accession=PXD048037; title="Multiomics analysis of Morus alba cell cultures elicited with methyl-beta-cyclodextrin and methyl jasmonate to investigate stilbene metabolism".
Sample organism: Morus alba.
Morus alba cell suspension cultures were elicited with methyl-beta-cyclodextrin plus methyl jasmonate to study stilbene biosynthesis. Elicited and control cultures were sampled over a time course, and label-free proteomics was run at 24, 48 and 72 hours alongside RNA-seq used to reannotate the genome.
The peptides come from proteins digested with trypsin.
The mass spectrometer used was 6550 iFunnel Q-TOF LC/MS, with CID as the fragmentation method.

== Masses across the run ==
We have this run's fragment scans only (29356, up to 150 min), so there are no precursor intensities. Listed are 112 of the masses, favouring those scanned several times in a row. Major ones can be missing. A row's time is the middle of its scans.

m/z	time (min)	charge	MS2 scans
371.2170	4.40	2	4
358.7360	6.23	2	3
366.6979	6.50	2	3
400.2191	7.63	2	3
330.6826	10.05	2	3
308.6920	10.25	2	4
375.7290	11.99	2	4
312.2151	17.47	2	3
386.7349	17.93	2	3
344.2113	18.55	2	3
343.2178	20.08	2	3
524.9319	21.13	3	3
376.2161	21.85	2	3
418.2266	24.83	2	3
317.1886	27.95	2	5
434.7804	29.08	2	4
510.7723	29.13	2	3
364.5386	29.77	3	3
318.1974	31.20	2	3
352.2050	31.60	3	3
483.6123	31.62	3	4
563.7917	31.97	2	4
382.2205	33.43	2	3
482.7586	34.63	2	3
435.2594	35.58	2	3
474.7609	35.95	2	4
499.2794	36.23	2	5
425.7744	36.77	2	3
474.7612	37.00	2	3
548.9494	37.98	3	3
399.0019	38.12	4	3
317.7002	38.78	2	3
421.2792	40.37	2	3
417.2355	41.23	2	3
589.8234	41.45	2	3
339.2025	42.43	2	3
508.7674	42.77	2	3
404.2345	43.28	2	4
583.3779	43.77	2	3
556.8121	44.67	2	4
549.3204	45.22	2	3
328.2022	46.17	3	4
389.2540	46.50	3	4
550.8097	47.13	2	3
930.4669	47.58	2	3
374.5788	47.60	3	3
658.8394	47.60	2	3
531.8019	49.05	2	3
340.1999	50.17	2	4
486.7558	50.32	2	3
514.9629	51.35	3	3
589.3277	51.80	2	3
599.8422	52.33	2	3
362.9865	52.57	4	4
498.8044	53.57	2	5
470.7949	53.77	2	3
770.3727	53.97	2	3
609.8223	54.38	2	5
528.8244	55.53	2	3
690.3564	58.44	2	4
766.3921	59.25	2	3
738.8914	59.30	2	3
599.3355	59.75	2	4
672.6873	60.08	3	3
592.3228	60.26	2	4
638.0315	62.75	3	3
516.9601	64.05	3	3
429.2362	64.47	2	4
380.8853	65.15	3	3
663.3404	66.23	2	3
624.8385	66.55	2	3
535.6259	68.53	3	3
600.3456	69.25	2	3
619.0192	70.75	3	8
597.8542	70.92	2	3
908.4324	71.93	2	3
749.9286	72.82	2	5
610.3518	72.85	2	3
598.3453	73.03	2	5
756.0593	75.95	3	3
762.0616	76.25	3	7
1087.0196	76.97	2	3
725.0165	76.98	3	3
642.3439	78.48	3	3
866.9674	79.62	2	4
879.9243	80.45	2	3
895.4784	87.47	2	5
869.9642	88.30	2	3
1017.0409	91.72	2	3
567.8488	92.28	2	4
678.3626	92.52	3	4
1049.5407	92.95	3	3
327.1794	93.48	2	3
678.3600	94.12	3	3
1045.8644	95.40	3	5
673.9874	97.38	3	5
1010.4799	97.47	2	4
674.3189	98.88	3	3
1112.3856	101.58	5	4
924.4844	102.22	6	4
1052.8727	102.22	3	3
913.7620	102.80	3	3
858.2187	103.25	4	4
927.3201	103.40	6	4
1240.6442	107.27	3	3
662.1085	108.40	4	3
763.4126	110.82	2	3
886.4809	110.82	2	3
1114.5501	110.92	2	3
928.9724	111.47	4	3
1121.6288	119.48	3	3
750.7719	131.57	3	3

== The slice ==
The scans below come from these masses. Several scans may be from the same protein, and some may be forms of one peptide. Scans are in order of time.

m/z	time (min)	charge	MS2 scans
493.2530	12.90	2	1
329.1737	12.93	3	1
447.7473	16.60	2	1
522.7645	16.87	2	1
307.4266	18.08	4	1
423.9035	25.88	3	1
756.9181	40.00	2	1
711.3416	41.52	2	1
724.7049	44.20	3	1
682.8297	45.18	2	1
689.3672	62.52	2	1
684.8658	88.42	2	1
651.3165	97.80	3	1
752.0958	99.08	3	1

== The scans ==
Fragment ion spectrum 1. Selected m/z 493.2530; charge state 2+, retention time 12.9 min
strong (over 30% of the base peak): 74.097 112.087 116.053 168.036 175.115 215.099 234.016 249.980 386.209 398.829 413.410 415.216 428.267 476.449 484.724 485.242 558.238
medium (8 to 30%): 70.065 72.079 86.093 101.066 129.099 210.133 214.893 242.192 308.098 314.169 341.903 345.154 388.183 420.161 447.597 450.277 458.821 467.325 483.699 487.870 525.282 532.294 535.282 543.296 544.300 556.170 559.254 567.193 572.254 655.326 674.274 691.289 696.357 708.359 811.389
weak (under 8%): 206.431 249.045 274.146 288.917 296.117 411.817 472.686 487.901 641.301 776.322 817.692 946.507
Candidate: DVVEDPRR, 0.90
Source protein: dihydrolipoyllysine-residue succinyltransferase (L484_011938, W9R4B7, Morus notabilis)
Peak annotations: P immonium at 70.065, V immonium at 72.079, R-NH3 immonium at 112.087, y1 at 175.115, b2 at 215.099, b3 at 314.169, y6^2 at 386.209, y3 at 428.267, y4-H2O at 525.282, y4 at 543.296, b5 at 558.238, b7 at 811.389

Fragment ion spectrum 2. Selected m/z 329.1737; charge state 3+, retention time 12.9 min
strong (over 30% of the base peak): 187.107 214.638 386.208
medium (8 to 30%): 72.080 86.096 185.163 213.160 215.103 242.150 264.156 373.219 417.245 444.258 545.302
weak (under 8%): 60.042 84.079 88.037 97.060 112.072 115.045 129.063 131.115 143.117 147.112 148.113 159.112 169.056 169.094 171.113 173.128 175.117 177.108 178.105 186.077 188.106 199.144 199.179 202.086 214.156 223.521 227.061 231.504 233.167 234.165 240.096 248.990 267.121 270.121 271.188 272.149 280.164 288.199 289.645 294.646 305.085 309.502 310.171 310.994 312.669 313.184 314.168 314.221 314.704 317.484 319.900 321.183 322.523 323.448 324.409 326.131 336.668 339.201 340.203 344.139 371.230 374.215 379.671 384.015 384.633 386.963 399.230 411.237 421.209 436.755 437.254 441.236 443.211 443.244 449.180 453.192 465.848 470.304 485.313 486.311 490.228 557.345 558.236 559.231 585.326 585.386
Same neutral mass as scan 1, at another charge and at about the same time. Shared peaks include scan 1's b2, b3, b5, y1 and y6^2.
Candidate: DVVEDPRR, 0.95
Source protein: dihydrolipoyllysine-residue succinyltransferase (L484_011938, W9R4B7, Morus notabilis)
Peak annotations: V immonium at 72.080, a1 at 88.037, y1 at 175.117, a2 at 187.107, VV internal at 199.144, y3^2 at 214.638, b2 at 215.103, y4^2 at 272.149, b3 at 314.168, VED-H2O internal at 326.131, y5^2 at 336.668, VED internal at 344.139, y6^2 at 386.208, y3-NH3 at 411.237, b4 at 443.211, b5 at 558.236

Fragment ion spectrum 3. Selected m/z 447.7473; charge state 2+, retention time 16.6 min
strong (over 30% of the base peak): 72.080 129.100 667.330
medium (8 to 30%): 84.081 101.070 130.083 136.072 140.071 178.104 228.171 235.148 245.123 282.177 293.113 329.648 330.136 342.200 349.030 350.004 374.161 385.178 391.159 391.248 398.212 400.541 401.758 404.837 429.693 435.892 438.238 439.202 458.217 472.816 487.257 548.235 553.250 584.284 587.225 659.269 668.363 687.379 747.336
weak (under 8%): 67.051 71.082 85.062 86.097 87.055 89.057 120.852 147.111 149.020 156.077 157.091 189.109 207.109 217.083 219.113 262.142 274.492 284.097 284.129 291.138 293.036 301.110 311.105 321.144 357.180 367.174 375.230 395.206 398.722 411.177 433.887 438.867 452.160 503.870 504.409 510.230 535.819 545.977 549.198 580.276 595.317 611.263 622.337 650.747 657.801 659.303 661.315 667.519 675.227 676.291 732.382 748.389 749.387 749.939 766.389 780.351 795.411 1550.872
Candidate: VKYELDK, 0.55
Source protein: inorganic diphosphatase (L484_008915, W9RSX5, Morus notabilis), if the peptide is right
Peak annotations: V immonium at 72.080, K-NH3 immonium at 84.081, L/I immonium at 86.097, y1 at 147.111, b2 at 228.171, y2 at 262.142, y3 at 375.230, y6^2 at 398.212, y5 at 667.330, b6 at 748.389, y6 at 795.411

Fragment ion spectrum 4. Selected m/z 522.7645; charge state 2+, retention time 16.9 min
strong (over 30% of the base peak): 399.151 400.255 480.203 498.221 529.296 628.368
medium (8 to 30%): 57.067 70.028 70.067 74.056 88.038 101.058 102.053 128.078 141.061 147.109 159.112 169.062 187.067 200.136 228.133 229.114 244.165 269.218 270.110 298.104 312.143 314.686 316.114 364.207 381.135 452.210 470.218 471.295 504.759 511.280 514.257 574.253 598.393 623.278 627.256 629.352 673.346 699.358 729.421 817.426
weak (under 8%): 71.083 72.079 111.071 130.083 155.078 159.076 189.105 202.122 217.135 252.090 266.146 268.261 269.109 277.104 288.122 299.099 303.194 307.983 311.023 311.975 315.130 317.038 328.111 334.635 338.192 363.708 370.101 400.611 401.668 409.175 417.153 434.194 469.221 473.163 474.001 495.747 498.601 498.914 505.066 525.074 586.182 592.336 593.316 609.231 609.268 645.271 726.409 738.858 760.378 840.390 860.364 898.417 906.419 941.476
Candidate: EGETVEPGVK, 0.99
Source protein: dihydrolipoyllysine-residue succinyltransferase (L484_011938, W9R4B7, Morus notabilis)
Peak annotations: P immonium at 70.067, V immonium at 72.079, a2 at 159.076, b2-H2O at 169.062, a3 at 288.122, b3-H2O at 298.104, y6^2 at 314.686, b3 at 316.114, b4-H2O at 399.151, y4 at 400.255, b5-H2O at 498.221, y5-H2O at 511.280, parent-NH3^2 at 514.257, y5 at 529.296, b6-H2O at 627.256, y6 at 628.368, b6 at 645.271, y7 at 729.421, b9 at 898.417

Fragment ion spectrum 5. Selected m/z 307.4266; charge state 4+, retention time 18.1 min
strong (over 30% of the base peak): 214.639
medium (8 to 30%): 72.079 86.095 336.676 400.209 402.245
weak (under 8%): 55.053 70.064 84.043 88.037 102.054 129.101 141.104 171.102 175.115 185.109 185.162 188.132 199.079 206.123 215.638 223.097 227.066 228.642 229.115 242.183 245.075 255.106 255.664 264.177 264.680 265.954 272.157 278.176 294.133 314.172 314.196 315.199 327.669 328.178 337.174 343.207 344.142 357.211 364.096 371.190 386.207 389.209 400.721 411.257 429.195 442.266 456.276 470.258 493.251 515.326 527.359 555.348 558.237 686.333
Relative to scan 2, this peptide measures about 241.18 Da heavier. The peaks in common include that scan's y1, y3^2, y4^2, y5^2 and y6^2. Moved by the same mass: that scan's b2 to 456.276 (b4 here), b3 to 555.348 (b5 here).
Candidate: IKDVVEDPRR, 0.99
Source protein: dihydrolipoyllysine-residue succinyltransferase (L484_011938, W9R4B7, Morus notabilis)
Peak annotations: P immonium at 70.064, V immonium at 72.079, E-H2O immonium at 84.043, L/I immonium at 86.095, E immonium at 102.054, y1 at 175.115, y3-NH3^2 at 206.123, y3^2 at 214.639, ED-H2O internal at 227.066, b4^2 at 228.642, VE internal at 229.115, b2 at 242.183, ED internal at 245.075, y4^2 at 272.157, b5^2 at 278.176, DVV internal at 314.172, y2-NH3 at 314.196, y5-H2O^2 at 327.669, y5^2 at 336.676, VED internal at 344.142, b3 at 357.211, y6^2 at 386.207, b7^2 at 400.209, KDVV internal at 442.266, b4 at 456.276, y8^2 at 493.251, b5 at 555.348

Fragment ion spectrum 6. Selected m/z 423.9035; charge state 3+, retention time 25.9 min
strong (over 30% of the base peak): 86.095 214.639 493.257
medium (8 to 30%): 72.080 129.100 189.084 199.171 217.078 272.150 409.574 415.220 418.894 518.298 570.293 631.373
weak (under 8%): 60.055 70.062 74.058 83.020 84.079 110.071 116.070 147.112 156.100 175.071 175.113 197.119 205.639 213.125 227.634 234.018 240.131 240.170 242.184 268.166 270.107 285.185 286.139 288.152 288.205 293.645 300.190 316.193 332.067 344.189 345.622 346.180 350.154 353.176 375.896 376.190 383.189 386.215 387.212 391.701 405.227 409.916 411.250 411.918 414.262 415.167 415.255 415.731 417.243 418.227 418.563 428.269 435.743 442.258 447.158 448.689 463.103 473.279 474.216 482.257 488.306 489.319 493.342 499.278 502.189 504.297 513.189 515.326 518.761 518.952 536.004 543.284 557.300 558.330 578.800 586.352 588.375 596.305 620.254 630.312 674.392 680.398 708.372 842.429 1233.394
Compared with scan 5, this peptide measures about 43.01 Da heavier. Recurring here: that scan's y3^2, y4^2, y6^2 and y8^2. Shifted by that mass: scan 5's b4 to 499.278.
Candidate: IK[+43.0058]DVVEDPRR, 0.60 / [+43.0058]-IKDVVEDPRR, 0.25
The peaks do not settle the modification site.
Source protein: dihydrolipoyllysine-residue succinyltransferase (L484_011938, W9R4B7, Morus notabilis)
Peak annotations, assuming the first: P immonium at 70.062, V immonium at 72.080, L/I immonium at 86.095, y3^2 at 214.639, b2-NH3 at 268.166, y4^2 at 272.150, b3-NH3 at 383.189, y6^2 at 386.215, y3-NH3 at 411.250, parent-NH3^3 at 418.227, y3 at 428.269, y7^2 at 435.743, b4-NH3 at 482.257, y8^2 at 493.257, b4 at 499.278, y9-NH3^2 at 570.293, y9^2 at 578.800, b7 at 842.429

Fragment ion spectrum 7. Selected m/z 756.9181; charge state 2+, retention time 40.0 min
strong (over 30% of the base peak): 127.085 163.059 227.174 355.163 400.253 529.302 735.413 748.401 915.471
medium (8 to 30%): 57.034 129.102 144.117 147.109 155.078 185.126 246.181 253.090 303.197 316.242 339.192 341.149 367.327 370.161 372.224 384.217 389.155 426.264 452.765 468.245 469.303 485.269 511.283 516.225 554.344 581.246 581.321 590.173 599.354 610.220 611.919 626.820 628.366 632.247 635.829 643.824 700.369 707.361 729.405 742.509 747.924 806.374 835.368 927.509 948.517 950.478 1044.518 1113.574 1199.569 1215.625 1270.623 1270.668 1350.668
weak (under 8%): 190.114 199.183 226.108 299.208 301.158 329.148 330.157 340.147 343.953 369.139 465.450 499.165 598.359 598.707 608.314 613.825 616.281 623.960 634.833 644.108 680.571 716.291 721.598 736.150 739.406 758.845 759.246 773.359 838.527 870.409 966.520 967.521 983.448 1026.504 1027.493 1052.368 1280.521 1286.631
Against scan 4, this peptide measures about 468.31 Da heavier. Recurring here: scan 4's y4, y5, y6 and y7. Shifted by that mass: that scan's b6 to 1113.574 (b10 here).
Candidate: LLAK[+43.0058]EGETVEPGVK, 0.90
Source protein: dihydrolipoyllysine-residue succinyltransferase (L484_011938, W9R4B7, Morus notabilis)
Peak annotations: y1-H2O at 129.102, a2 at 199.183, b2 at 227.174, y2 at 246.181, y3 at 303.197, y4 at 400.253, LAK[+43.0058]E internal at 485.269, y5-H2O at 511.283, y5 at 529.302, b5-NH3 at 581.321, b5 at 598.359, y11^2 at 608.314, y6 at 628.366, y12-H2O^2 at 634.833, y12^2 at 643.824, y13^2 at 700.369, y7 at 729.405, parent-H2O^2 at 747.924, parent-NH3^2 at 748.401, y9 at 915.471, b9-H2O at 966.520, b9-NH3 at 967.521, y10-H2O at 1026.504, y10-NH3 at 1027.493, y10 at 1044.518, b10 at 1113.574, y11 at 1215.625

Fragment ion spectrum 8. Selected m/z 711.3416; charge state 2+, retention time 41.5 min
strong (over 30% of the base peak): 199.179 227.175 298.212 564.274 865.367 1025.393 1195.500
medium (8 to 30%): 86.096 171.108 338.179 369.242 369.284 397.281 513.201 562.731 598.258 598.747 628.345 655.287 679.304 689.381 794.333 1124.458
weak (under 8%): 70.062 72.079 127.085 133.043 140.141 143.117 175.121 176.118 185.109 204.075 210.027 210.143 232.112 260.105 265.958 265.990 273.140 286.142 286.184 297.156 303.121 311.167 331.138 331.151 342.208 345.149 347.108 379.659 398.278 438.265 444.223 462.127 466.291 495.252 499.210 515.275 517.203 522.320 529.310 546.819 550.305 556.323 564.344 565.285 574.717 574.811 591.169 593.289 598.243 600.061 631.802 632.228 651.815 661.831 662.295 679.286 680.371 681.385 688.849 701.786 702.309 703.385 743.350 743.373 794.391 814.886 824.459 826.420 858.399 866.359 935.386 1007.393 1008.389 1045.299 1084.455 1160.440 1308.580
Candidate: IIAVC[+57.0215]ADDPEYR, 0.99
Source protein: inorganic diphosphatase (L484_008915, W9RSX5, Morus notabilis)
Peak annotations: P immonium at 70.062, V immonium at 72.079, L/I immonium at 86.096, C(cam) immonium at 133.043, y1 at 175.121, a2 at 199.179, b2 at 227.175, VC[+57.0215]-CO internal at 232.112, VC[+57.0215] internal at 260.105, b3 at 298.212, y2 at 338.179, a4 at 369.284, b4 at 397.281, IAVC[+57.0215] internal at 444.223, C[+57.0215]ADD internal at 462.127, y8^2 at 513.201, y9^2 at 562.731, y4 at 564.274, y10^2 at 598.258, b6 at 628.345, y5 at 679.304, b7 at 743.373, y6 at 794.333, b8 at 858.399, y7 at 865.367, y8-H2O at 1007.393, y8 at 1025.393, y9 at 1124.458, y10 at 1195.500, y11 at 1308.580

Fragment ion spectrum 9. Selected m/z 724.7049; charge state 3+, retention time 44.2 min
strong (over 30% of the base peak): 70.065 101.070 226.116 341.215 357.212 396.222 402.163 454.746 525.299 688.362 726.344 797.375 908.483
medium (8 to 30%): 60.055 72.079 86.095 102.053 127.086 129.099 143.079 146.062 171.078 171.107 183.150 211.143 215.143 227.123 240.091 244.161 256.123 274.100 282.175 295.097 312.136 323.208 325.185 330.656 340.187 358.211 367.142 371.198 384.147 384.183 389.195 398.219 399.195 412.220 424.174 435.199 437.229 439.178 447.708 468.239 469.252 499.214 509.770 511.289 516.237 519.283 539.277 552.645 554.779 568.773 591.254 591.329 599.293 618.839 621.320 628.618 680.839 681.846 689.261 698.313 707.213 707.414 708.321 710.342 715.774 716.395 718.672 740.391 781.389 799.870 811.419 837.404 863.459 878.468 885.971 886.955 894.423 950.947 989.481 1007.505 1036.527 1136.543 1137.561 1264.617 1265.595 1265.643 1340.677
Candidate: SGEGAPQVAPLEQPASQPSPPK, 0.99
Source protein: dihydrolipoyllysine-residue succinyltransferase (L484_011938, W9R4B7, Morus notabilis)
Peak annotations: P immonium at 70.065, V immonium at 72.079, L/I immonium at 86.095, Q immonium at 101.070, E immonium at 102.053, GAP internal at 226.116, y2 at 244.161, b3 at 274.100, y3-H2O at 323.208, PQV internal at 325.185, PLE internal at 340.187, y3 at 341.215, b5-H2O at 384.147, QPAS internal at 384.183, APQV internal at 396.222, b5 at 402.163, y9^2 at 454.746, PLEQ internal at 468.239, b6 at 499.214, y10-H2O^2 at 509.770, y5 at 525.299, y13^2 at 688.362, b8-H2O at 708.321, b8 at 726.344, y7 at 740.391, b9 at 797.375, y8 at 811.419, y17^2 at 885.971, b10 at 894.423, y9 at 908.483, b11-H2O at 989.481, b11 at 1007.505, y10 at 1036.527, b12 at 1136.543, b13 at 1264.617

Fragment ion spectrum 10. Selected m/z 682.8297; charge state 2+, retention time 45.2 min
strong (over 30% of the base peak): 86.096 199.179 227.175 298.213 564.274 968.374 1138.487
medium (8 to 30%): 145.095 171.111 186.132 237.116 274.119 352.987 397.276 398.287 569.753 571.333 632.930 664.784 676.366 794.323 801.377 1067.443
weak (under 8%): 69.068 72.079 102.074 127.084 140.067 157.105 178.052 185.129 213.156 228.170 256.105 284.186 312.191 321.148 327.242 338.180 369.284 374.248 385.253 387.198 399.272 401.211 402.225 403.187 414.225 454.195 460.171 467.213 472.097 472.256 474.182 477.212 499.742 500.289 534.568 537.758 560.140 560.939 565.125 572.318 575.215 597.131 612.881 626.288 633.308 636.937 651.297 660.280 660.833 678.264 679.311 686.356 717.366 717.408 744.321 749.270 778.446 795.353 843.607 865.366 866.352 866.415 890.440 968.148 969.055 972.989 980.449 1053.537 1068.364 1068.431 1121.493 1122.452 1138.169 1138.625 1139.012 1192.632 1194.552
Relative to scan 8, this peptide measures about 57.02 Da lighter. The peaks in common include that scan's b2, b3, b4, y2, y4, y5, y6 and y7. Moved by the same mass: scan 8's b6 to 571.333, b7 to 686.356, b8 to 801.377, y8 to 968.374, y9 to 1067.443.
Candidate: IIAVCADDPEYR, 0.99
Source protein: inorganic diphosphatase (L484_008915, W9RSX5, Morus notabilis)
Peak annotations: V immonium at 72.079, L/I immonium at 86.096, AV internal at 171.111, IA internal at 185.129, a2 at 199.179, b2 at 227.175, AVC internal at 274.119, b3 at 298.213, y2 at 338.180, a4 at 369.284, b4 at 397.276, b5 at 500.289, y4 at 564.274, y10^2 at 569.753, b6 at 571.333, y11^2 at 626.288, y5 at 679.311, b7 at 686.356, y6 at 794.323, b8 at 801.377, y7 at 865.366, y8 at 968.374, y9 at 1067.443, y10 at 1138.487

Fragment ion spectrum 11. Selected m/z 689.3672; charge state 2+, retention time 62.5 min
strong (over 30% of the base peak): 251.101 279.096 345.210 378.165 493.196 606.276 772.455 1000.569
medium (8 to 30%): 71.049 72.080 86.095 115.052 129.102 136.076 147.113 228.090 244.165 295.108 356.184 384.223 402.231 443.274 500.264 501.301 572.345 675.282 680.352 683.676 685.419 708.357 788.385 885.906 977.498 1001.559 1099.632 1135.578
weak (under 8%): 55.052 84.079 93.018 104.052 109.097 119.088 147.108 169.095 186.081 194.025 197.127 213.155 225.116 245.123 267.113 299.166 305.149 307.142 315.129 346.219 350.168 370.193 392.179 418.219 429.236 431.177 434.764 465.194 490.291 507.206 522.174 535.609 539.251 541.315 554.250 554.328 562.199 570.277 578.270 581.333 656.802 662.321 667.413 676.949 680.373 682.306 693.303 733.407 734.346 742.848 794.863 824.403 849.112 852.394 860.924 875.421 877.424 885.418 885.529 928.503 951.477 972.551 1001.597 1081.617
Candidate: DYVDISIAVGTPK, 0.99
Source protein: dihydrolipoyllysine-residue succinyltransferase (L484_011938, W9R4B7, Morus notabilis)
Peak annotations: V immonium at 72.080, K-NH3 immonium at 84.079, L/I immonium at 86.095, y1-H2O at 129.102, Y immonium at 136.076, y1 at 147.113, y2 at 244.165, a2 at 251.101, b2 at 279.096, y3 at 345.210, a3 at 350.168, b3 at 378.165, y4-H2O at 384.223, y4 at 402.231, DISI internal at 429.236, y9-NH3^2 at 434.764, y9^2 at 443.274, a4 at 465.194, b4 at 493.196, y5 at 501.301, y11-H2O^2 at 541.315, y6-H2O at 554.328, y6 at 572.345, b5 at 606.276, y7-H2O at 667.413, parent-H2O^2 at 680.352, y7 at 685.419, b6 at 693.303, y8 at 772.455, b7-H2O at 788.385, b8 at 877.424, y9 at 885.529, y10 at 1000.569, y11-H2O at 1081.617, y11 at 1099.632

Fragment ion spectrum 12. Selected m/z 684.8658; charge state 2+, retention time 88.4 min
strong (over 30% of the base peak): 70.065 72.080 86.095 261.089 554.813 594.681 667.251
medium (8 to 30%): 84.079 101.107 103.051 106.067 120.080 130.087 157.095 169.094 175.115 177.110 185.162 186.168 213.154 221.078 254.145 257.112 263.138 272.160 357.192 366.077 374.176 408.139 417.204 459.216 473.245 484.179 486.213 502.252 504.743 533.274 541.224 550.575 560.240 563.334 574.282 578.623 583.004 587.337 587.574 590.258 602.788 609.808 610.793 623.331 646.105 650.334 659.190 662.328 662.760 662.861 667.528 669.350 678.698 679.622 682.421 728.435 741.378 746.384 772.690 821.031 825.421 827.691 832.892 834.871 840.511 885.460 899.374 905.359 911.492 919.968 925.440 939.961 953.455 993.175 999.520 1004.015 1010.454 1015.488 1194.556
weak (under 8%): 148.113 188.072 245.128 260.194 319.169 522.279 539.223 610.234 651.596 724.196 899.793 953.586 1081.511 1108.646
Candidate: none found

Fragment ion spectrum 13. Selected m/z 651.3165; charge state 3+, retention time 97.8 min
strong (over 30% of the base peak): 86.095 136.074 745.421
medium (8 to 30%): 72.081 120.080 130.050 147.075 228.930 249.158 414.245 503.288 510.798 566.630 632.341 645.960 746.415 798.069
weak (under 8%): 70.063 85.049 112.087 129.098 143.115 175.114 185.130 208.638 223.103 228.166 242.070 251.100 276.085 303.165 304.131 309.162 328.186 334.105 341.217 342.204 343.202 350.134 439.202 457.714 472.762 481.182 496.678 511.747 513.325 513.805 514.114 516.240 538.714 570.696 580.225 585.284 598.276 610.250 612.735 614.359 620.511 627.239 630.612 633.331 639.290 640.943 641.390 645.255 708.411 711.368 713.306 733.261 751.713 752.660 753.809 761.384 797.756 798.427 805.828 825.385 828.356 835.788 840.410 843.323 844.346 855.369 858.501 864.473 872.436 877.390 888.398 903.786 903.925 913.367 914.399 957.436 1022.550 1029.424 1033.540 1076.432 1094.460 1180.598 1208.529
Candidate: YSMDLYASYIIESLRQ, 0.90
Source protein: a variant or close relative of inorganic diphosphatase (L484_008915, W9RSX5, Morus notabilis)
Peak annotations: L/I immonium at 86.095, R-NH3 immonium at 112.087, y1-NH3 at 130.050, Y immonium at 136.074, y1 at 147.075, y3^2 at 208.638, a2 at 223.103, b2 at 251.100, SMD internal at 334.105, y4 at 503.288, b5 at 610.250, y5 at 632.341, y6 at 745.421, b7 at 844.346, y7 at 858.501, b8-H2O at 913.367, b9-H2O at 1076.432, b9 at 1094.460

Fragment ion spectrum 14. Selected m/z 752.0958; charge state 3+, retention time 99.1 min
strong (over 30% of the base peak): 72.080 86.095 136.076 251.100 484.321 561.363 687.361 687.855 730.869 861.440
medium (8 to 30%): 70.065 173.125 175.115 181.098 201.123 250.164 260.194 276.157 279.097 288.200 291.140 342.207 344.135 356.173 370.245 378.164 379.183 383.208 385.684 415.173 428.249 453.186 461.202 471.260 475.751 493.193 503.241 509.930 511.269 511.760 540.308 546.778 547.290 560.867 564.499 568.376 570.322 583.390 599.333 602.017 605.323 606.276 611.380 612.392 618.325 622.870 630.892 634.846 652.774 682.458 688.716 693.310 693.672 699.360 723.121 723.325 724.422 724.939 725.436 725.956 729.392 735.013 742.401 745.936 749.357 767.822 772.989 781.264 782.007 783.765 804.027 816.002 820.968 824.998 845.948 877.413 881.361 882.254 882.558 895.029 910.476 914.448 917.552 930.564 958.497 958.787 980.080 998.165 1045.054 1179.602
Relative to scan 11, this peptide measures about 876.55 Da heavier. Recurring here: that scan's b2, b3, b4, b5 and b6.
Candidate: DYVDISIAVGTPK[+43.0058]GLVVPVLR, 0.80
Source protein: dihydrolipoyllysine-residue succinyltransferase (L484_011938, W9R4B7, Morus notabilis), if the peptide is right
Peak annotations: P immonium at 70.065, V immonium at 72.080, L/I immonium at 86.095, Y immonium at 136.076, a2 at 251.100, b2 at 279.097, y2 at 288.200, y3-NH3 at 370.245, b3 at 378.164, y4 at 484.321, b4 at 493.193, y10^2 at 560.867, y5 at 583.390, b5 at 606.276, y11^2 at 611.380, y12-H2O^2 at 630.892, y6 at 682.458, b6 at 693.310, y14^2 at 724.939, y14^2 13C at 725.436, y15-NH3^2 at 772.989, y16-H2O^2 at 816.002, y16^2 at 824.998, y18-NH3^2 at 930.564, b9-H2O at 958.497, y19-NH3^2 at 980.080

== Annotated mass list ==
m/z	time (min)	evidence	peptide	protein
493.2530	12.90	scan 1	DVVEDPRR	dihydrolipoyllysine-residue succinyltransferase (W9R4B7)
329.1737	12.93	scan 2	DVVEDPRR	dihydrolipoyllysine-residue succinyltransferase (W9R4B7)
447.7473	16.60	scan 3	VKYELDK (uncertain)	inorganic diphosphatase (W9RSX5), if the peptide is right
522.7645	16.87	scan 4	EGETVEPGVK	dihydrolipoyllysine-residue succinyltransferase (W9R4B7)
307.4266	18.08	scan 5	IKDVVEDPRR	dihydrolipoyllysine-residue succinyltransferase (W9R4B7)
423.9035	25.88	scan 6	IK[+43.0058]DVVEDPRR (site uncertain)	dihydrolipoyllysine-residue succinyltransferase (W9R4B7)
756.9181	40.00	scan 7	LLAK[+43.0058]EGETVEPGVK	dihydrolipoyllysine-residue succinyltransferase (W9R4B7)
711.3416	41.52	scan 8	IIAVC[+57.0215]ADDPEYR	inorganic diphosphatase (W9RSX5)
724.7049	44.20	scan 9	SGEGAPQVAPLEQPASQPSPPK	dihydrolipoyllysine-residue succinyltransferase (W9R4B7)
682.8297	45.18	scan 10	IIAVCADDPEYR	inorganic diphosphatase (W9RSX5)
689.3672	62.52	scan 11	DYVDISIAVGTPK	dihydrolipoyllysine-residue succinyltransferase (W9R4B7)
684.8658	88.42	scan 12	unknown	-
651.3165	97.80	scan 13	YSMDLYASYIIESLRQ	a variant or close relative of inorganic diphosphatase (W9RSX5)
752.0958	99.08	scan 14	DYVDISIAVGTPK[+43.0058]GLVVPVLR (uncertain)	dihydrolipoyllysine-residue succinyltransferase (W9R4B7), if the peptide is right

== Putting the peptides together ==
- Scans 1, 2, 4, 5, 6, 7, 9 and 11: 6 peptides of dihydrolipoyllysine-residue succinyltransferase (L484_011938, W9R4B7, Morus notabilis). These scans cover residues 113-126, 133-154, 284-296 and 410-419 of its 424 residues. Scan 14 may belong here too.
- Scans 8, 10 and 13: 2 peptides of inorganic diphosphatase (L484_008915, W9RSX5, Morus notabilis) or of its close relatives. Scan 3 may belong here too.